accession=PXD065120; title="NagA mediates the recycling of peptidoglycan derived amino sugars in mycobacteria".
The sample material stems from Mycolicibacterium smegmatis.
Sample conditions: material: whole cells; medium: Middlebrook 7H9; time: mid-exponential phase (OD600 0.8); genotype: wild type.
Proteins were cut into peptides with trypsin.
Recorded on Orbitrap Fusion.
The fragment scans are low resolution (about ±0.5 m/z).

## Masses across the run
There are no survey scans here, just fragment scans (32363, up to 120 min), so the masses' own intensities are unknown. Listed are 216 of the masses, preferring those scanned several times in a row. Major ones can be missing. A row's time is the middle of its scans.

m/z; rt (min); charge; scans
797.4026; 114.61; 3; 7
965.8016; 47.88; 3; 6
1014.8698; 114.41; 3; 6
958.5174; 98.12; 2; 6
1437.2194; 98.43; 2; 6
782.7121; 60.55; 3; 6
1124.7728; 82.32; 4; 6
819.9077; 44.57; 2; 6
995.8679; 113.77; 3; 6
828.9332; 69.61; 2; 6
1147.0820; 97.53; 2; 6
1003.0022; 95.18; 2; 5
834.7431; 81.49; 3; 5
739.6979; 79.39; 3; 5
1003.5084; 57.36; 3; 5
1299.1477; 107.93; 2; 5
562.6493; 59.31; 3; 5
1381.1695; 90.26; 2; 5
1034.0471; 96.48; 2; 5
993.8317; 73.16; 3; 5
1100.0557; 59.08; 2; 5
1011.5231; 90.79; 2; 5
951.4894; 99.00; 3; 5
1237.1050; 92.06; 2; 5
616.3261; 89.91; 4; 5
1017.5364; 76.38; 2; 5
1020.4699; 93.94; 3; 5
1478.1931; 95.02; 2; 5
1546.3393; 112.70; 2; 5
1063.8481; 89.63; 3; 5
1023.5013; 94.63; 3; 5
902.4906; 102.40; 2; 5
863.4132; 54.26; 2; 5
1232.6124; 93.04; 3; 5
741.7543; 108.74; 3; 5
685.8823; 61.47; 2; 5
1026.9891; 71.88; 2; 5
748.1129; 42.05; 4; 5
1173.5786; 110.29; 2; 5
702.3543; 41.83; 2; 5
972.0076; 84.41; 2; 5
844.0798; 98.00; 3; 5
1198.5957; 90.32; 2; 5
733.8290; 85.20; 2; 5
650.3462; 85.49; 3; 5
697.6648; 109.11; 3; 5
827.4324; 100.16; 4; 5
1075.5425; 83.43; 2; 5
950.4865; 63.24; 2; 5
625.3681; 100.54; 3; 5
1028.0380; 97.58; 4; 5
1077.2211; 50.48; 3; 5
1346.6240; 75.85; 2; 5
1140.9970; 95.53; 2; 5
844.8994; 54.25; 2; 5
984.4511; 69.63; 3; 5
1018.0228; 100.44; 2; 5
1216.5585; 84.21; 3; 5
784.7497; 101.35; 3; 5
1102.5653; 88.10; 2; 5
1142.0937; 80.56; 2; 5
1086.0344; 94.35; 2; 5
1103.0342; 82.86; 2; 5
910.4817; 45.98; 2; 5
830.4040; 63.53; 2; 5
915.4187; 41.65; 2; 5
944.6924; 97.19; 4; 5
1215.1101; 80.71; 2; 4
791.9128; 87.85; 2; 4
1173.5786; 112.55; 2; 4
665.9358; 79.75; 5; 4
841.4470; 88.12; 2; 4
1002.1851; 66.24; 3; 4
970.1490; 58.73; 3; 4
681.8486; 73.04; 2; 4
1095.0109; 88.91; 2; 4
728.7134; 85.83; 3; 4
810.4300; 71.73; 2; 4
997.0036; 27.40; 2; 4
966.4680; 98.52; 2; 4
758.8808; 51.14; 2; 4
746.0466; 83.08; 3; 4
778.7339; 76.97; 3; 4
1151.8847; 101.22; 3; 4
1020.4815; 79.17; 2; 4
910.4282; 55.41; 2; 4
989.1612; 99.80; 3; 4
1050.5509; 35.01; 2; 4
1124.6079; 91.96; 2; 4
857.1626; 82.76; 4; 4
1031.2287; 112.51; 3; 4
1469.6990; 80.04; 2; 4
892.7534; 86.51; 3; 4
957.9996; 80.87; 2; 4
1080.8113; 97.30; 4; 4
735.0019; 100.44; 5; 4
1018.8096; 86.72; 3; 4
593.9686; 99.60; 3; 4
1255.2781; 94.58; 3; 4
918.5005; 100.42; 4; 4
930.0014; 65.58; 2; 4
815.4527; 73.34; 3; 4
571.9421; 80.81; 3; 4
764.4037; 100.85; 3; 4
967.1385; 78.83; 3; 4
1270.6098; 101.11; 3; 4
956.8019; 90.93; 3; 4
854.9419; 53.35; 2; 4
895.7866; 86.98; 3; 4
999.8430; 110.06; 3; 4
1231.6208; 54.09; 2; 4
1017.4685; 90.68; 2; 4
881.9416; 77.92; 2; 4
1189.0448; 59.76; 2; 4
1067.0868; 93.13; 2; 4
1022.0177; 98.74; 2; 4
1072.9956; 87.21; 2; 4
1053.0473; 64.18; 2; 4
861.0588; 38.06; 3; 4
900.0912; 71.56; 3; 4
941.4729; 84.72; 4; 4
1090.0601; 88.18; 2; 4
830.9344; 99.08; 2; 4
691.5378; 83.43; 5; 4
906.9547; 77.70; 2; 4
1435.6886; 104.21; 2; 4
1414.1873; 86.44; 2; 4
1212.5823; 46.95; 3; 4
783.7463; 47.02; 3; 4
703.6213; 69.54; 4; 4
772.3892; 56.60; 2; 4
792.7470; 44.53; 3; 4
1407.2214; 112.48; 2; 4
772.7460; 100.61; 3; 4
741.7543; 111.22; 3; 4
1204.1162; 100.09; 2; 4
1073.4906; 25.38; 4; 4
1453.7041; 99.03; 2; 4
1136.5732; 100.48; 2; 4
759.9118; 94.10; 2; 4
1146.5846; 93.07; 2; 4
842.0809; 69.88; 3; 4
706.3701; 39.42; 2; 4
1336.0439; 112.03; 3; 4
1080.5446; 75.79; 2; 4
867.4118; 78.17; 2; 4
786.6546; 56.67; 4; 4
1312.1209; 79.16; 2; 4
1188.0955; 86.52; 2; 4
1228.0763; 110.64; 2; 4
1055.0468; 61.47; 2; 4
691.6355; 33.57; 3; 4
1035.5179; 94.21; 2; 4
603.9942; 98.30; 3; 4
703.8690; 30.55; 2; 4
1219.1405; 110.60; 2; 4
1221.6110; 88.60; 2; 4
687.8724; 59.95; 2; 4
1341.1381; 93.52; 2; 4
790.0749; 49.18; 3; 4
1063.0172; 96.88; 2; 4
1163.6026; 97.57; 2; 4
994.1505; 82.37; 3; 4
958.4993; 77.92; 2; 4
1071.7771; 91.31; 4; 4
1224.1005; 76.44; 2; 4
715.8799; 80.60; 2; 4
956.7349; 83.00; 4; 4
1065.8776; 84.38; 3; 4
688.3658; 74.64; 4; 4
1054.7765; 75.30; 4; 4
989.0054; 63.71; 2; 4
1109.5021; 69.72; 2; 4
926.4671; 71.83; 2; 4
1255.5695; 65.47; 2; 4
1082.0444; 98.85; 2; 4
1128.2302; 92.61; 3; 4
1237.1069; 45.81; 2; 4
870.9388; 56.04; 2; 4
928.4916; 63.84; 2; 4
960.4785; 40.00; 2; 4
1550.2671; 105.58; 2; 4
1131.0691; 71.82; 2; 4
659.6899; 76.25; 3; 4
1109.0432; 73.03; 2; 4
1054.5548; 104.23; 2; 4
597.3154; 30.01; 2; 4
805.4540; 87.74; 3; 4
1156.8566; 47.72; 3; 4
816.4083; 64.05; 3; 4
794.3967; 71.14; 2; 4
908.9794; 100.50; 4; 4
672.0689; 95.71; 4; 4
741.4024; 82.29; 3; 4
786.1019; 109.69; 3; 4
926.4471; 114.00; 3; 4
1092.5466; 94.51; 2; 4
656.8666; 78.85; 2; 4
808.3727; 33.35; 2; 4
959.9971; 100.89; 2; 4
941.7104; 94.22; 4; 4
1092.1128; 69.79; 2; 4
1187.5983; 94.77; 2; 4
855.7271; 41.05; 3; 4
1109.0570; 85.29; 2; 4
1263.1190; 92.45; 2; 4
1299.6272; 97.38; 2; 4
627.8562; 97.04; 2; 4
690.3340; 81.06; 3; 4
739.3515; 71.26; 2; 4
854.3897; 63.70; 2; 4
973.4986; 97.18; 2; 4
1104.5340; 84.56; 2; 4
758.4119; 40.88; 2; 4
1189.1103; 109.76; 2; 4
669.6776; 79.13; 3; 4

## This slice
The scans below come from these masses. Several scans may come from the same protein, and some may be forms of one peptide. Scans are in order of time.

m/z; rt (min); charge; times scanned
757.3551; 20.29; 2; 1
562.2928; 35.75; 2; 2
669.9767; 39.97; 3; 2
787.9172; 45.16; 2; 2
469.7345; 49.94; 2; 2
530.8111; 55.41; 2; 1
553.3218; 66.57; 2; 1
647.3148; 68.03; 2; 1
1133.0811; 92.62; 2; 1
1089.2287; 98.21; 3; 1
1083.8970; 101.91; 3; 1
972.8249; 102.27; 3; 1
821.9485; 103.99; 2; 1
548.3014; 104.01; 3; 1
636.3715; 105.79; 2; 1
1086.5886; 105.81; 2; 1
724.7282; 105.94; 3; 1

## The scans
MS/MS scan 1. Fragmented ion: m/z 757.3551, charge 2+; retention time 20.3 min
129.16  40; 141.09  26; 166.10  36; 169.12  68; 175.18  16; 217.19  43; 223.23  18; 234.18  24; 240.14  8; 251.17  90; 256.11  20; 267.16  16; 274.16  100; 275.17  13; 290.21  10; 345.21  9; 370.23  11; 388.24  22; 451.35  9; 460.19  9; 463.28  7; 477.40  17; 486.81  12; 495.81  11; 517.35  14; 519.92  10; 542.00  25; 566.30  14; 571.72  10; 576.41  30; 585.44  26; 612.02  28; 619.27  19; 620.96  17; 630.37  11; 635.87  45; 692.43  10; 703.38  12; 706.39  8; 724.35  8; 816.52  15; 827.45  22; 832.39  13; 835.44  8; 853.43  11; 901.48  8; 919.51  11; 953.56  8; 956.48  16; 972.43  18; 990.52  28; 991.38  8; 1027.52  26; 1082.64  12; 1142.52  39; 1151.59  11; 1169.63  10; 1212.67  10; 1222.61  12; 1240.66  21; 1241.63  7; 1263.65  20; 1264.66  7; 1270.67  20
Explained peaks: y3 at 274.16 | b2 at 251.17 | b10(2+) at 585.44 | b9(2+) at 542.00 | b3 at 388.24 | y8 at 827.45 | b11 at 1240.66 | y12 at 1263.65 | y3-18 at 256.11 | a2 at 223.23 | b8(2+) at 477.40 | b11(2+) at 620.96 | b7 at 816.52 | b4 at 517.35 | b11-18 at 1222.61 | b9 at 1082.64 | b10-18 at 1151.59 | b3-18 at 370.23 | b5 at 630.37 | a11 at 1212.67 | b10 at 1169.63 | y4 at 345.21 | b8 at 953.56 | b11+i at 1241.63 | y12+i at 1264.66
Likeliest peptide: IHHELGEHESAPAS
Reliability: confident, 99%
Close rivals: none close
From: Xanthine dehydrogenase (MSMEG_0743, A0QQG1)

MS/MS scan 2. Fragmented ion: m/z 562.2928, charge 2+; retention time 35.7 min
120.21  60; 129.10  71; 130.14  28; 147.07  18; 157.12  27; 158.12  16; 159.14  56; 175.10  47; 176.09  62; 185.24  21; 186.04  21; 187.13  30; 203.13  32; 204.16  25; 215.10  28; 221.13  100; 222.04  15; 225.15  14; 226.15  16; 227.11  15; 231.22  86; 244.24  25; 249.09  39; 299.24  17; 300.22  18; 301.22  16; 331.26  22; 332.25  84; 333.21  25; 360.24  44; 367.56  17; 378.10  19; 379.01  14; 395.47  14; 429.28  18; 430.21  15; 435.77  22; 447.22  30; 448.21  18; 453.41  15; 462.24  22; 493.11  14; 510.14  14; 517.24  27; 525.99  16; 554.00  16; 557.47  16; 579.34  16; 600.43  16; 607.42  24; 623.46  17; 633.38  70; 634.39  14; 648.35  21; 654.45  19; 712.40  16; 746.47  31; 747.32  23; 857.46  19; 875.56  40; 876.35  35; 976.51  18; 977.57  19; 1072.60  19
Explained peaks: a2 at 221.13 | b2-18 at 231.22 | y3 at 332.25 | y1-18 at 129.10 | y5 at 633.38 | Imm-W at 159.14 | b3-18 at 360.24 | y7 at 875.56 | b2 at 249.09 | y6 at 746.47 | y4 at 447.22 | y2-17 at 187.13 | y2 at 204.16 | y7-18 at 857.46 | b3 at 378.10 | b8 at 977.57 | y4-18 or y7-18(2+) at 429.28 | y1 at 147.07 | y8 at 976.51 | y5+i at 634.39
Likeliest peptide: FTEIWDKGK
Reliability: confident, 99%
Close rivals: none close
From: MaoC-like dehydratase (MSMEI_5782, I7FLM5)

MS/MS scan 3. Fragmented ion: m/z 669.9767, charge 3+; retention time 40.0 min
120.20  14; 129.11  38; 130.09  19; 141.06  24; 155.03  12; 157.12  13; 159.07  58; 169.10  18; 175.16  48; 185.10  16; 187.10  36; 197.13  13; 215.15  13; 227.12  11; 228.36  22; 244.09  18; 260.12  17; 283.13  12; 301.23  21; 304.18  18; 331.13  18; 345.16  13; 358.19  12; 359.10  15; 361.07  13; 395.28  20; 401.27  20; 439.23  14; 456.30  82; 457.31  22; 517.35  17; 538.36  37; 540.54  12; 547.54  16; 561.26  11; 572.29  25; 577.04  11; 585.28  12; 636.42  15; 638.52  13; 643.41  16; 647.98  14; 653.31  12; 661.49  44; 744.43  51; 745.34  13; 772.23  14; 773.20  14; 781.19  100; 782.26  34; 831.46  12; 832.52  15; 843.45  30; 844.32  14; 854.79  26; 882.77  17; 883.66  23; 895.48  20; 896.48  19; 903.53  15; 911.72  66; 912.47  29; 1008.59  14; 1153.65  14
Explained peaks: y15(2+) at 781.19 | y4 at 456.30 | y18(2+) at 911.72 | a2 at 159.07 | y1 at 175.16 | b2 at 187.10 | y16(2+) at 854.79 | y4+i at 457.31 | b4 at 301.23 | b2-18 at 169.10 | b3 at 244.09 | y3 at 359.10 | Imm-F at 120.20 | y4-17 at 439.23 | y1-18 at 157.12 | b4-18 at 283.13 | y5 at 585.28
Likeliest peptide: GEGGFGGERGPSTSFEPPSR
Reliability: probable, 90%
Close rivals: none close
From: MaoC-like dehydratase (MSMEI_5782, I7FLM5)

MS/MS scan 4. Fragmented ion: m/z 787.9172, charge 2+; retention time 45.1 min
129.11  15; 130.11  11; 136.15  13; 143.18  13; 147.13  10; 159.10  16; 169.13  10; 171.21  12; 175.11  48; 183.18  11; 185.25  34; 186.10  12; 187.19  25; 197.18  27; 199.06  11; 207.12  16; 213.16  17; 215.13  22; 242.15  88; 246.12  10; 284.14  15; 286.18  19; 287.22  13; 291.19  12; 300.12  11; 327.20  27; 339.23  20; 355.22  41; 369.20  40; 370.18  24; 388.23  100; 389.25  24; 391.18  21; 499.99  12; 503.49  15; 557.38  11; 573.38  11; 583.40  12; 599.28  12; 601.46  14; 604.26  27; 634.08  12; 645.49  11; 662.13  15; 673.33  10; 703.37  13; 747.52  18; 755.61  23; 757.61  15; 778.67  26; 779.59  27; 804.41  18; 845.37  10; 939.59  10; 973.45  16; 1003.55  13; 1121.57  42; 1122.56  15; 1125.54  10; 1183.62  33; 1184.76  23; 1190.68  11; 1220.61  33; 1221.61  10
Explained peaks: y4 at 388.23 | b3 at 242.15 | y11 at 1121.57 | b4 at 355.22 | y12 at 1220.61 | a4 at 327.20 | y6 at 604.26 | y4+i at 389.25 | y8 at 804.41 | y1-18 at 129.11 | y11+i at 1122.56 | y7 at 703.37 | b2 at 143.18 | y3 at 291.19 | y12+i at 1221.61 | y1 at 147.13
Likeliest peptide: AAVIVSETTVTDPSGK
Reliability: confident, 99%
Close rivals: none close
From: MaoC-like dehydratase (MSMEI_5782, I7FLM5)

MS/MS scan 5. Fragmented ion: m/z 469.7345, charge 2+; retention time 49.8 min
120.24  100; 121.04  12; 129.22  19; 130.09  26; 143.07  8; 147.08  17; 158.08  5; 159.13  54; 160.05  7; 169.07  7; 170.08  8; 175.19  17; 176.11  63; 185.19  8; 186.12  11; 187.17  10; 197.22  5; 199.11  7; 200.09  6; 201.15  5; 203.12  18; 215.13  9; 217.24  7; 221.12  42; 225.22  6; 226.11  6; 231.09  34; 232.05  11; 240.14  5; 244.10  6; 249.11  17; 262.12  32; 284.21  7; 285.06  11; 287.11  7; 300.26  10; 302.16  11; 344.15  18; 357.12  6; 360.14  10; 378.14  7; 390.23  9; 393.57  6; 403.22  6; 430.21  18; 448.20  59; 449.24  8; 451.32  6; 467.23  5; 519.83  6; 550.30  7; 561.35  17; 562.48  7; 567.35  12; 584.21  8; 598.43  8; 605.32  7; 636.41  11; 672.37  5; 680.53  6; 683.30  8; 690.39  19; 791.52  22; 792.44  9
Against scan 2, the neutral mass is about 185.12 Da lighter. The peaks in common include that scan's b2, b3 and y1. Shifted by that mass: scan 2's y4 to 262.12 (y2 here), y5 to 448.20 (y3 here), y6 to 561.35 (y4 here), y7 to 690.39 (y5 here), y8 to 791.52 (y6 here).
Explained peaks: y3 at 448.20 | Imm-W at 159.13 | a2 at 221.12 | b2-18 at 231.09 | y2 at 262.12 | y1-17 at 130.09 | y6 at 791.52 | y5 at 690.39 | y3-18 at 430.21 | b2 at 249.11 | y1 at 147.08 | y4 at 561.35 | b3-18 at 360.14 | y3+i at 449.24 | b3 at 378.14 | y4+i at 562.48 | y2-18 at 244.10 | y5-18 at 672.37
Likeliest peptide: FTEIWDK
Reliability: confident, 99%
Close rivals: none close
From: MaoC-like dehydratase (MSMEI_5782, I7FLM5)

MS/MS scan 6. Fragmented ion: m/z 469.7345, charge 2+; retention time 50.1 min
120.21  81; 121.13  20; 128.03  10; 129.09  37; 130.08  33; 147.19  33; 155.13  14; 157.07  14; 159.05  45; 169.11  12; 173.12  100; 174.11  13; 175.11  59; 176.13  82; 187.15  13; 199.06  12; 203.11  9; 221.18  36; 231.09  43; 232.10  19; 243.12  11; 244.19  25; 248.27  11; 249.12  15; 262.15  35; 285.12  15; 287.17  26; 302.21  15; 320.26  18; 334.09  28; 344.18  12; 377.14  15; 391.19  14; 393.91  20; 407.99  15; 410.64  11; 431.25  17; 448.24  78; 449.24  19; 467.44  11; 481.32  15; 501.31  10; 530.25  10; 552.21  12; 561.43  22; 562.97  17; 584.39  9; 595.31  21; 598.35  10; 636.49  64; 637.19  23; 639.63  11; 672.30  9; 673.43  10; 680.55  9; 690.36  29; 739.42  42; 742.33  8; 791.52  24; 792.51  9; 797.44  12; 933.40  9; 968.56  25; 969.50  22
The same precursor as scan 5 and at about the same time. Recurring here: that scan's b2, y1, y2, y3, y4, y5 and y6.
Explained peaks: y3 at 448.24 | Imm-W at 159.05 | b2-18 at 231.09 | y1-18 at 129.09 | a2 at 221.18 | y2 at 262.15 | y1 at 147.19 | y5 at 690.36 | y2-18 at 244.19 | y6 at 791.52 | y4 at 561.43 | y3+i at 449.24 | y3-17 at 431.25 | b2 at 249.12 | y6+i at 792.51
Likeliest peptide: FTEIWDK
Reliability: confident, 99%
Close rivals: none close
From: MaoC-like dehydratase (MSMEI_5782, I7FLM5)

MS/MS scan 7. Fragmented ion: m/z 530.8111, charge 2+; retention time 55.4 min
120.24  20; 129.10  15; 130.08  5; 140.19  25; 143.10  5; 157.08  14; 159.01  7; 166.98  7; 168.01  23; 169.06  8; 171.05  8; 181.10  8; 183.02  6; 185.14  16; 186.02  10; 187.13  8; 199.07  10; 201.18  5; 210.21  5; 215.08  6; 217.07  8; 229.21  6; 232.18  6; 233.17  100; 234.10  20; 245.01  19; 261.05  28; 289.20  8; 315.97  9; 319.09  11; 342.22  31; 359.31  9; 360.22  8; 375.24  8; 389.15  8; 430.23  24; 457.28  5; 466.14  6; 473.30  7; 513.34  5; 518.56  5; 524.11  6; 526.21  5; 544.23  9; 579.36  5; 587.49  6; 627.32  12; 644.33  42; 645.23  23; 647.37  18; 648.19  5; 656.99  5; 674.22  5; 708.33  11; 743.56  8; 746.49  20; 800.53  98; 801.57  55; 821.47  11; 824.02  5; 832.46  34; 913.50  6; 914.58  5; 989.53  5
Explained peaks: a2 at 233.17 | y8 at 800.53 | y8+i at 801.57 | y6 at 644.33 | y3-17 at 342.22 | b2 at 261.05 | y4 at 430.23 | y6+i at 645.23 | y2-17 at 245.01 | y1-18 at 157.08 | y6-17 at 627.32 | y3 at 359.31 | y7 at 743.56 | a4 at 389.15 | y9 at 913.50 | y9(2+) at 457.28
Likeliest peptide: FIGVLTAPSR
Reliability: confident, 99%
Close rivals: none close
From: MaoC-like dehydratase (MSMEI_5782, I7FLM5)

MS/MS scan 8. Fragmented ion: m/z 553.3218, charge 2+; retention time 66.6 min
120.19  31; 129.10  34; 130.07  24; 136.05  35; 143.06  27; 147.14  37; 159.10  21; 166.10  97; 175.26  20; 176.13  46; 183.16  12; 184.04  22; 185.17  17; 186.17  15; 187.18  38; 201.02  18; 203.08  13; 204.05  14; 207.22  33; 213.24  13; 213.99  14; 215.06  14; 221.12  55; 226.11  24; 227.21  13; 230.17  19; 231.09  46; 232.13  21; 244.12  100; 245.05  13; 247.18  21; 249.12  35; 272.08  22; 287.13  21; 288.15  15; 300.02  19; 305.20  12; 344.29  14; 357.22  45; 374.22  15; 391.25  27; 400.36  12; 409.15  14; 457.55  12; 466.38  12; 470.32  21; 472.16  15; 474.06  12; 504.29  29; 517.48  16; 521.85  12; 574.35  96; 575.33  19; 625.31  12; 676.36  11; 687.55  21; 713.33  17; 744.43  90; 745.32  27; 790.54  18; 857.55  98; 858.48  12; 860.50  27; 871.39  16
Explained peaks: y8 at 857.55 | y5 at 574.35 | y7 at 744.43 | a2 at 221.12 | b2-18 at 231.09 | b2 at 249.12 | y7+i at 745.32 | a4 at 391.25 | y6 at 687.55 | y1 at 175.26 | y5+i at 575.33 | y4 at 517.48 | b3-18 or y6(2+) at 344.29 | y8+i at 858.48
Likeliest peptide: FTLGLGTQIR
Reliability: confident, 99%
Close rivals: none close
From: Oxidoreductase/luciferase-like protein (MSMEI_1991, I7FZA3)

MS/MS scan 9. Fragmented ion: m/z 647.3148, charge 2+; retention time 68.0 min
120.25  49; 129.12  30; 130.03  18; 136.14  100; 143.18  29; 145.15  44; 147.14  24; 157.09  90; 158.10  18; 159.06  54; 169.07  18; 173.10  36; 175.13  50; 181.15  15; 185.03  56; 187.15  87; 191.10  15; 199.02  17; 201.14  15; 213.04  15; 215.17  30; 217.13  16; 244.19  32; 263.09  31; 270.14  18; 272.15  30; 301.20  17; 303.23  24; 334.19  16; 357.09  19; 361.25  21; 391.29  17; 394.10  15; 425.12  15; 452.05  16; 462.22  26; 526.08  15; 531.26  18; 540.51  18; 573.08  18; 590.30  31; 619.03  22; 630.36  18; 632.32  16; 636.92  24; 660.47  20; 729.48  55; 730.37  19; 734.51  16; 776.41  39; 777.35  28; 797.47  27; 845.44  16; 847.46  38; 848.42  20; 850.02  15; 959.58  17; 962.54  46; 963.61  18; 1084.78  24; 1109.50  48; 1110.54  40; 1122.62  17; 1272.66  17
Explained peaks: a2 or y1-18 at 157.09 | b2 at 185.03 | Imm-W at 159.06 | y1 at 175.13 | Imm-F at 120.25 | y9 at 1109.50 | y8 at 962.54 | y9+i at 1110.54 | y6 at 776.41 | y7 at 847.46 | y5 at 590.30 | y4 at 462.22 | y3 at 361.25 | y7+i at 848.42 | y8+i at 963.61
Likeliest peptide: AIFDAWQTGER
Reliability: confident, 99%
Close rivals: none close
From: Oxidoreductase/luciferase-like protein (MSMEI_1991, I7FZA3)

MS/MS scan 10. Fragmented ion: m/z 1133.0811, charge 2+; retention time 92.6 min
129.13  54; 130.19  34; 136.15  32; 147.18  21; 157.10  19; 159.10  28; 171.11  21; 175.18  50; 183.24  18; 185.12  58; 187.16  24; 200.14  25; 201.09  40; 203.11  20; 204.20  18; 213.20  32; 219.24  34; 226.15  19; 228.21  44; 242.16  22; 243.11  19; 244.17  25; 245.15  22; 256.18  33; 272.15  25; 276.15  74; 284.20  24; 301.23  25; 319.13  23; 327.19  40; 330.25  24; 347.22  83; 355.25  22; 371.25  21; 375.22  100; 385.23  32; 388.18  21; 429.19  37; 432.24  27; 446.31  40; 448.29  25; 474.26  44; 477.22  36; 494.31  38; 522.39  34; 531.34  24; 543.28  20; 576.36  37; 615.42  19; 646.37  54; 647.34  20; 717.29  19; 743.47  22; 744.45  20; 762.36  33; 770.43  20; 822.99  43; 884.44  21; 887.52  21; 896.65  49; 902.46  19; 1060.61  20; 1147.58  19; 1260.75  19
Explained peaks: b4 at 375.22 | a4 at 347.22 | b3 at 276.15 | y1-18 at 129.13 | y16(2+) at 896.65 | b5 at 474.26 | y15(2+) at 822.99 | b2-18 at 201.09 | a5 at 446.31 | y5 at 576.36 | b2 at 219.24 | y6 at 762.36 | Imm-W at 159.10 | y4 at 448.29 | y3-18 at 301.23 | y2-17 at 187.16 | y3 at 319.13 | y1 at 147.18 | y9 at 1060.61 | y11 at 1260.75 | y10 at 1147.58 | y2 at 204.20
Likeliest peptide: FAGVVFPGETLSANIWKEDGK
Reliability: confident, 99%
Close rivals: none close
From: MaoC-like dehydratase (MSMEI_5782, I7FLM5)

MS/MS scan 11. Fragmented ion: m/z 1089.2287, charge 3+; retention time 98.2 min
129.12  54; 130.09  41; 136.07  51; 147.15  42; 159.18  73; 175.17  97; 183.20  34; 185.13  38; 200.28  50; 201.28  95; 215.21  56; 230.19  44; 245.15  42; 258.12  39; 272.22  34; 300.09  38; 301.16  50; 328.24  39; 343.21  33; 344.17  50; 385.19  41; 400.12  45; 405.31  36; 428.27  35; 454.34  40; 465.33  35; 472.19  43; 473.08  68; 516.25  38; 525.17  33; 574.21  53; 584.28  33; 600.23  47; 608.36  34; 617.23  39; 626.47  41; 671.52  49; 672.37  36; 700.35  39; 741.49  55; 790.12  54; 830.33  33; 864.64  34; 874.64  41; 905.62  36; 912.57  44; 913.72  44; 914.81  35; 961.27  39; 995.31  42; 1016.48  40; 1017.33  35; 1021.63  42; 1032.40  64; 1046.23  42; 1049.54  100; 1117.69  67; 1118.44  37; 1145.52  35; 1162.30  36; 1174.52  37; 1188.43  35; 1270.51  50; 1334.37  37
Explained peaks: y1 at 175.17 | y22(2+) at 1117.69 | b9 at 1032.40 | y15(2+) at 790.12 | Imm-Y at 136.07 | y6 at 671.52 | b5 at 600.23 | y9 at 912.57 | y11 at 1174.52
Likeliest peptide: HTLM[Oxidation]TPTFSPGPSPYGPPPIYVGALGPQLTR
Reliability: probable, 90%
Close rivals: none close
From: Oxidoreductase/luciferase-like protein (MSMEI_1991, I7FZA3)

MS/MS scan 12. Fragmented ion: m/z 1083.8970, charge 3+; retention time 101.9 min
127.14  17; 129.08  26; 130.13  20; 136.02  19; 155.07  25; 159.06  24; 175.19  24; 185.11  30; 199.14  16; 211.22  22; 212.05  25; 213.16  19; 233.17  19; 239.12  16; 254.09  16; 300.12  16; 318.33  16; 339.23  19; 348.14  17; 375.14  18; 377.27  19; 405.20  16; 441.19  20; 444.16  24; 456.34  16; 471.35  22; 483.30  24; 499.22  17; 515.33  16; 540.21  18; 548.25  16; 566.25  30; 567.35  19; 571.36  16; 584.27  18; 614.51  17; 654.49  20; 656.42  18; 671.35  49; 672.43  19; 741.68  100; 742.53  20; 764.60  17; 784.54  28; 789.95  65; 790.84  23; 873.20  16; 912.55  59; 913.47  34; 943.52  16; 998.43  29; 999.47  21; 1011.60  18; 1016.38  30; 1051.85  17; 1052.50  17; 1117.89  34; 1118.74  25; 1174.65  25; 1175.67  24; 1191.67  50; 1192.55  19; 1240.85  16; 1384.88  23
Compared with scan 11, this peptide measures about 16.00 Da lighter. Recurring here: scan 11's y1, y6, y9, y11, y15(2+) and y22(2+). Shifted by that mass: that scan's b5 to 584.27, b9 to 1016.38.
Explained peaks: y14(2+) at 741.68 | y15(2+) at 789.95 | y9 at 912.55 | y6 at 671.35 | y9+i at 913.47 | y22(2+) at 1117.89 | b5-18 at 566.25 | b9 at 1016.38 | b9-18 at 998.43 | y7 at 784.54 | y11 at 1174.65 | b4 at 483.30 | y1 at 175.19 | y13 at 1384.88 | a2 at 211.22 | b9-18+i at 999.47 | y6+i at 672.43 | Imm-Y at 136.02 | y10 at 1011.60 | b5 at 584.27 | y5 at 614.51 | b2 at 239.12
Likeliest peptide: HTLMTPTFSPGPSPYGPPPIYVGALGPQLTR
Reliability: probable, 90%
Close rivals: none close
From: Oxidoreductase/luciferase-like protein (MSMEI_1991, I7FZA3)

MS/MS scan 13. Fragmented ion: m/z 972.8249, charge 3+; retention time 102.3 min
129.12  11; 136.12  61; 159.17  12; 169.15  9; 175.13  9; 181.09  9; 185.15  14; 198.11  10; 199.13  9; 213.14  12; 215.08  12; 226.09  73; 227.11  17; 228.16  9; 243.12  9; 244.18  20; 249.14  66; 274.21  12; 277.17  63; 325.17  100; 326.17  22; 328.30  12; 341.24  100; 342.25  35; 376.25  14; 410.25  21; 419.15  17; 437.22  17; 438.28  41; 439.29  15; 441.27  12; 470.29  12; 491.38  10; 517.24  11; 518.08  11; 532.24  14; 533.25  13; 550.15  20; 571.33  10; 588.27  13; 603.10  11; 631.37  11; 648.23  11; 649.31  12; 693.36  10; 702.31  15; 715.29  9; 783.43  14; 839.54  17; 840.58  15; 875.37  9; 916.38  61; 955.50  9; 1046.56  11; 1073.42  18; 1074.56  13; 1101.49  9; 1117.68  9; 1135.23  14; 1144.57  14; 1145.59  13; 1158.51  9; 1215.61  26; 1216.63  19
Explained peaks: y3 at 341.24 | b6(2+) at 325.17 | y2-18 at 226.09 | a2 at 249.14 | b2 at 277.17 | Imm-Y at 136.12 | y17(2+) at 916.38 | y11 at 1215.61 | y2 at 244.18 | y11+i at 1216.63 | y9 at 1073.42 | y7 at 839.54 | y6 at 702.31 | b3 at 376.25 | y10 at 1144.57 | y9+i at 1074.56 | b6 at 649.31 | y4 at 470.29 | y1-18 at 129.12 | b6-18 at 631.37 | y5 at 571.33 | b4 at 491.38 | b9-18 at 955.50
Likeliest peptide: YLVDGTPQVLPTFGNVAASFHMTEPPK
Reliability: confident, 99%
Close rivals: none close
From: MaoC-like dehydratase (MSMEI_5782, I7FLM5)

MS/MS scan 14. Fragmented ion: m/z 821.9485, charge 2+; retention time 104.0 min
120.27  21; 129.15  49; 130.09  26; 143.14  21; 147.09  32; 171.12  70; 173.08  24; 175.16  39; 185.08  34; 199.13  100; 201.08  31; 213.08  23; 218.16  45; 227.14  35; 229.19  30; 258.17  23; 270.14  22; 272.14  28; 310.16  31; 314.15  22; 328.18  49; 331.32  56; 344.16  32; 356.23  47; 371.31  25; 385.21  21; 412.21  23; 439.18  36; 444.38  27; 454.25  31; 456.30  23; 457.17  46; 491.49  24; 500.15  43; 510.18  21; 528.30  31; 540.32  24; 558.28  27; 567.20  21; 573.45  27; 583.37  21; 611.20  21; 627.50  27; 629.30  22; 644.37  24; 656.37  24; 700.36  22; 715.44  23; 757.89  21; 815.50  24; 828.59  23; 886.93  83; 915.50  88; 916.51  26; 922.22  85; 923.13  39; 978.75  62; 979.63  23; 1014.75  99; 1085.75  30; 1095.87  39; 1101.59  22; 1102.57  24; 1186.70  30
Explained peaks: b2 at 199.13 | y10 at 1014.75 | y9 at 915.50 | a2 at 171.12 | y3 at 331.32 | y1-18 at 129.15 | b3 at 328.18 | b4 at 457.17 | y2 at 218.16 | b4-18 at 439.18 | y1 at 147.09 | b3-18 at 310.16 | y12 at 1186.70 | y11 at 1085.75 | y4 at 444.38 | y5 at 573.45 | b5 at 558.28 | y9+i at 916.51 | b8 at 815.50 | b5-18 at 540.32 | y6 at 644.37 | y8 at 828.59 | y7 at 715.44 | y3-17 at 314.15 | b6 at 629.30 | a7 at 700.36 | b6-18 at 611.20
Likeliest peptide: TPEETAVSIAAEIIAK
Reliability: confident, 99%
Close rivals: none close
From: Xanthine dehydrogenase (MSMEG_0743, A0QQG1)

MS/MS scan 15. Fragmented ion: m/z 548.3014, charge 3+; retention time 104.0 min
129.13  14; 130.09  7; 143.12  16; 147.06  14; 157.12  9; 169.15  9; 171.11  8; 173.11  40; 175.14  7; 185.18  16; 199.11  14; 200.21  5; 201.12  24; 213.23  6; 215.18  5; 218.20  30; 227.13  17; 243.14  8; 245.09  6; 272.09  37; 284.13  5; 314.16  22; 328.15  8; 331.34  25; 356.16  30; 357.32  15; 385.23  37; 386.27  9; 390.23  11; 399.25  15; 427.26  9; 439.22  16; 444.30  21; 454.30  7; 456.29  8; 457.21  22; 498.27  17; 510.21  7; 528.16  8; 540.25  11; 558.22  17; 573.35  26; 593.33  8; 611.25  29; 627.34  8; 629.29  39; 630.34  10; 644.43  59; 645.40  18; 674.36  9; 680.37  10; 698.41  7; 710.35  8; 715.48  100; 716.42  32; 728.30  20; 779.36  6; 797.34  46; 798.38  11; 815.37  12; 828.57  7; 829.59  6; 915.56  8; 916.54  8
The same neutral mass as scan 14, in a different charge state and at about the same time. Shared peaks include that scan's y2, y3, y4, y5, y6, y7, y8 and y9.
Explained peaks: y7 at 715.48 | y6 at 644.43 | b8-18 at 797.34 | b6 at 629.29 | y7+i at 716.42 | y2 at 218.20 | b6-18 at 611.25 | y5 at 573.35 | y3 at 331.34 | y2-17 at 201.12 | b4 at 457.21 | y4 at 444.30 | b7 at 728.30 | y6+i at 645.40 | b5 at 558.22 | b4-18 at 439.22 | b8-18(2+) at 399.25 | y1 at 147.06 | b2 at 199.11 | y1-18 at 129.13 | b8 at 815.37 | b8-18+i at 798.38 | b5-18 at 540.25 | b6+i at 630.34 | y4-17 at 427.26 | y6-17 at 627.34 | b3 at 328.15 | b7-18 at 710.35 | y9 at 915.56 | a2 at 171.11 | y8 at 828.57 | y7-17 at 698.41
Likeliest peptide: TPEETAVSIAAEIIAK
Reliability: confident, 99%
Close rivals: none close
From: Xanthine dehydrogenase (MSMEG_0743, A0QQG1)

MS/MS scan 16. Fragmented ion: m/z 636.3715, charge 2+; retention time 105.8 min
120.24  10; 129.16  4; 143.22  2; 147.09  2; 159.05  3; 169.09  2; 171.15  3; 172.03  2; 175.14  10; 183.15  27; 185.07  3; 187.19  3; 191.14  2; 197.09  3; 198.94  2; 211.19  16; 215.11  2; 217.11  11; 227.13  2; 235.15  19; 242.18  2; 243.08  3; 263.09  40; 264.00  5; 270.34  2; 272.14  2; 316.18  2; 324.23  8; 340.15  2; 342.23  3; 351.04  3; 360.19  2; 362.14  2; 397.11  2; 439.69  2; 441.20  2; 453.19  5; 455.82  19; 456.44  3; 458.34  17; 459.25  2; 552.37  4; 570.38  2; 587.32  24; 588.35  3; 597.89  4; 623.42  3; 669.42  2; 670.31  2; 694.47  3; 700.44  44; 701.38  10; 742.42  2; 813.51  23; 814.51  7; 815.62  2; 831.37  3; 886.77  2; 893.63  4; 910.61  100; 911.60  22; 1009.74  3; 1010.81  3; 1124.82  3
Explained peaks: y8 at 910.61 | y6 at 700.44 | b2 at 263.09 | y5 at 587.32 | y7 at 813.51 | y8+i at 911.60 | a2 at 235.15 | y8(2+) at 455.82 | y4 at 458.34 | y1 at 175.14 | y6+i at 701.38 | y8-17 at 893.63 | y10 at 1124.82 | y3-17 at 342.23 | y9 at 1009.74 | y5+i at 588.35 | y9+i at 1010.81 | b4-18 at 441.20 | b3 at 362.14 | b4 at 459.25 | y5-17 at 570.38
Likeliest peptide: FDVPLLEVALR
Reliability: confident, 99%
Close rivals: none close
From: Xanthine dehydrogenase (MSMEG_0743, A0QQG1)

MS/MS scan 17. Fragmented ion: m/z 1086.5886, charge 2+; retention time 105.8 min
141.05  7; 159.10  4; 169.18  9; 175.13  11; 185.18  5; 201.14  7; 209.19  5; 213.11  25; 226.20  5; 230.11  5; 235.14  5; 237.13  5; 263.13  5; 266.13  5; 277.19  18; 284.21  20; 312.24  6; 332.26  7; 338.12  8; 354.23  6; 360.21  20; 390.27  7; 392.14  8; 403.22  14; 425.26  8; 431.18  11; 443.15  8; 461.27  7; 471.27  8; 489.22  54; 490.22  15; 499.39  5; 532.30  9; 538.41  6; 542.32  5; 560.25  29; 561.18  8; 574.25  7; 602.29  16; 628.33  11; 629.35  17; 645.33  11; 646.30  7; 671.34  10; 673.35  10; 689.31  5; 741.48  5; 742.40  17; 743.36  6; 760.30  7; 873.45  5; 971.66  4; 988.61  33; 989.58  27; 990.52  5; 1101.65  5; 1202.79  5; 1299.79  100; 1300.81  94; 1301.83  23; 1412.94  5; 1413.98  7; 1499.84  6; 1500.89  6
Explained peaks: y11 at 1299.79 | y11+i at 1300.81 | y8 at 988.61 | b5 at 560.25 | b3 at 284.21 | b7-18 at 742.40 | y10(2+) at 602.29 | a4 at 403.22 | b4 at 431.18 | a6 at 645.33 | y1 at 175.13 | b6 at 673.35 | b2 at 169.18 | a5 at 532.30 | b5+i at 561.18 | y2 at 338.12 | b7 at 760.30 | a2 at 141.05 | y13+i at 1500.89 | y13 at 1499.84 | y12 at 1412.94 | b8 at 873.45 | b3-18 at 266.13 | y9 at 1101.65 | y13-18(2+) at 741.48 | y10 at 1202.79 | b5-18 at 542.32 | y8-17 at 971.66
Likeliest peptide: APDFEISLPTLPQQALLYR
Reliability: confident, 99%
Close rivals: none close
From: MaoC-like dehydratase (MSMEI_5782, I7FLM5)

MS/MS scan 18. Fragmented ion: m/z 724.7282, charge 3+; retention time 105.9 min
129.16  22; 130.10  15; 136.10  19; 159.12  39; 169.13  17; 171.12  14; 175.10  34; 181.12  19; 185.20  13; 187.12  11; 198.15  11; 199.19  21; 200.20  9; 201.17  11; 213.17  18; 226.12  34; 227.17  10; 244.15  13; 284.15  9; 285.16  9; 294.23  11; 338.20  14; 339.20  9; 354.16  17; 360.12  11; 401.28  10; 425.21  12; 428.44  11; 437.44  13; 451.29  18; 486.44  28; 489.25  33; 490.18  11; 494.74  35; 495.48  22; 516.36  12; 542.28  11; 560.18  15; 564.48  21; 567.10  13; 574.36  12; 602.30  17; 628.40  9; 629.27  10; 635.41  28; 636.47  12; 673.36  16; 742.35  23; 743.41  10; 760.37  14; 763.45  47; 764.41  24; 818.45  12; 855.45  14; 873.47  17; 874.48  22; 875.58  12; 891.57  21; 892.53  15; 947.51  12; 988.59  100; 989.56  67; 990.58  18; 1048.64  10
The same neutral mass as scan 17, at another charge and at about the same time. Shared peaks include scan 17's b3, b5, b6, b7, b8, y1, y2 and y8.
Explained peaks: y8 at 988.59 | y8+i at 989.56 | y6 at 763.45 | y8(2+) at 494.74 | y1 at 175.10 | y3(2+) at 226.12 | y5 at 635.41 | y6+i at 764.41 | b7-18 at 742.35 | y7-17 at 874.48 | y4 at 564.48 | y7 at 891.57 | Imm-Y at 136.10 | y3 at 451.29 | b8 at 873.47 | b2 at 169.13 | b6 at 673.36 | b5 at 560.18 | y7+i at 892.53 | b7 at 760.37 | y2 at 338.20 | b8-18 at 855.45 | y5+i at 636.47 | y7-17+i at 875.58 | b5-18 at 542.28 | b7-18+i at 743.41 | b3 at 284.15
Likeliest peptide: APDFEISLPTLPQQALLYR
Reliability: confident, 99%
Close rivals: none close
From: MaoC-like dehydratase (MSMEI_5782, I7FLM5)

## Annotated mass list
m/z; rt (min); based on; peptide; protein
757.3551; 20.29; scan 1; IHHELGEHESAPAS; Xanthine dehydrogenase (A0QQG1)
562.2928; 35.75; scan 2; FTEIWDKGK; MaoC-like dehydratase (I7FLM5)
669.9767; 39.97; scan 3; GEGGFGGERGPSTSFEPPSR; MaoC-like dehydratase (I7FLM5)
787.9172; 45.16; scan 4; AAVIVSETTVTDPSGK; MaoC-like dehydratase (I7FLM5)
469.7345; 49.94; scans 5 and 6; FTEIWDK; MaoC-like dehydratase (I7FLM5)
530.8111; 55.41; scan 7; FIGVLTAPSR; MaoC-like dehydratase (I7FLM5)
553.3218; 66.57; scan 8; FTLGLGTQIR; Oxidoreductase/luciferase-like protein (I7FZA3)
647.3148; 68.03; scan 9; AIFDAWQTGER; Oxidoreductase/luciferase-like protein (I7FZA3)
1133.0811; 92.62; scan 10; FAGVVFPGETLSANIWKEDGK; MaoC-like dehydratase (I7FLM5)
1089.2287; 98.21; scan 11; HTLM[Oxidation]TPTFSPGPSPYGPPPIYVGALGPQLTR; Oxidoreductase/luciferase-like protein (I7FZA3)
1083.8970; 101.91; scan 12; HTLMTPTFSPGPSPYGPPPIYVGALGPQLTR; Oxidoreductase/luciferase-like protein (I7FZA3)
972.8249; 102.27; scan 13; YLVDGTPQVLPTFGNVAASFHMTEPPK; MaoC-like dehydratase (I7FLM5)
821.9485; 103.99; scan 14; TPEETAVSIAAEIIAK; Xanthine dehydrogenase (A0QQG1)
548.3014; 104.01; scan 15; TPEETAVSIAAEIIAK; Xanthine dehydrogenase (A0QQG1)
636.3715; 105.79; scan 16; FDVPLLEVALR; Xanthine dehydrogenase (A0QQG1)
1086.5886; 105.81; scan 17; APDFEISLPTLPQQALLYR; MaoC-like dehydratase (I7FLM5)
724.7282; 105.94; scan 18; APDFEISLPTLPQQALLYR; MaoC-like dehydratase (I7FLM5)

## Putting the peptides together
- Scans 1, 14, 15 and 16: 3 peptides of Xanthine dehydrogenase (MSMEG_0743, A0QQG1). These scans cover residues 284-294, 342-357 and 373-386 of its 386 residues.
- Scans 2, 3, 4, 5, 6, 7, 10, 13, 17 and 18: 8 peptides of MaoC-like dehydratase (MSMEI_5782, I7FLM5). These scans cover residues 46-72, 110-134, 147-185 and 242-272 of its 286 residues.
- Scans 8, 9, 11 and 12: 3 peptides of Oxidoreductase/luciferase-like protein (MSMEI_1991, I7FZA3). These scans cover residues 89-98, 125-135 and 145-175 of its 336 residues.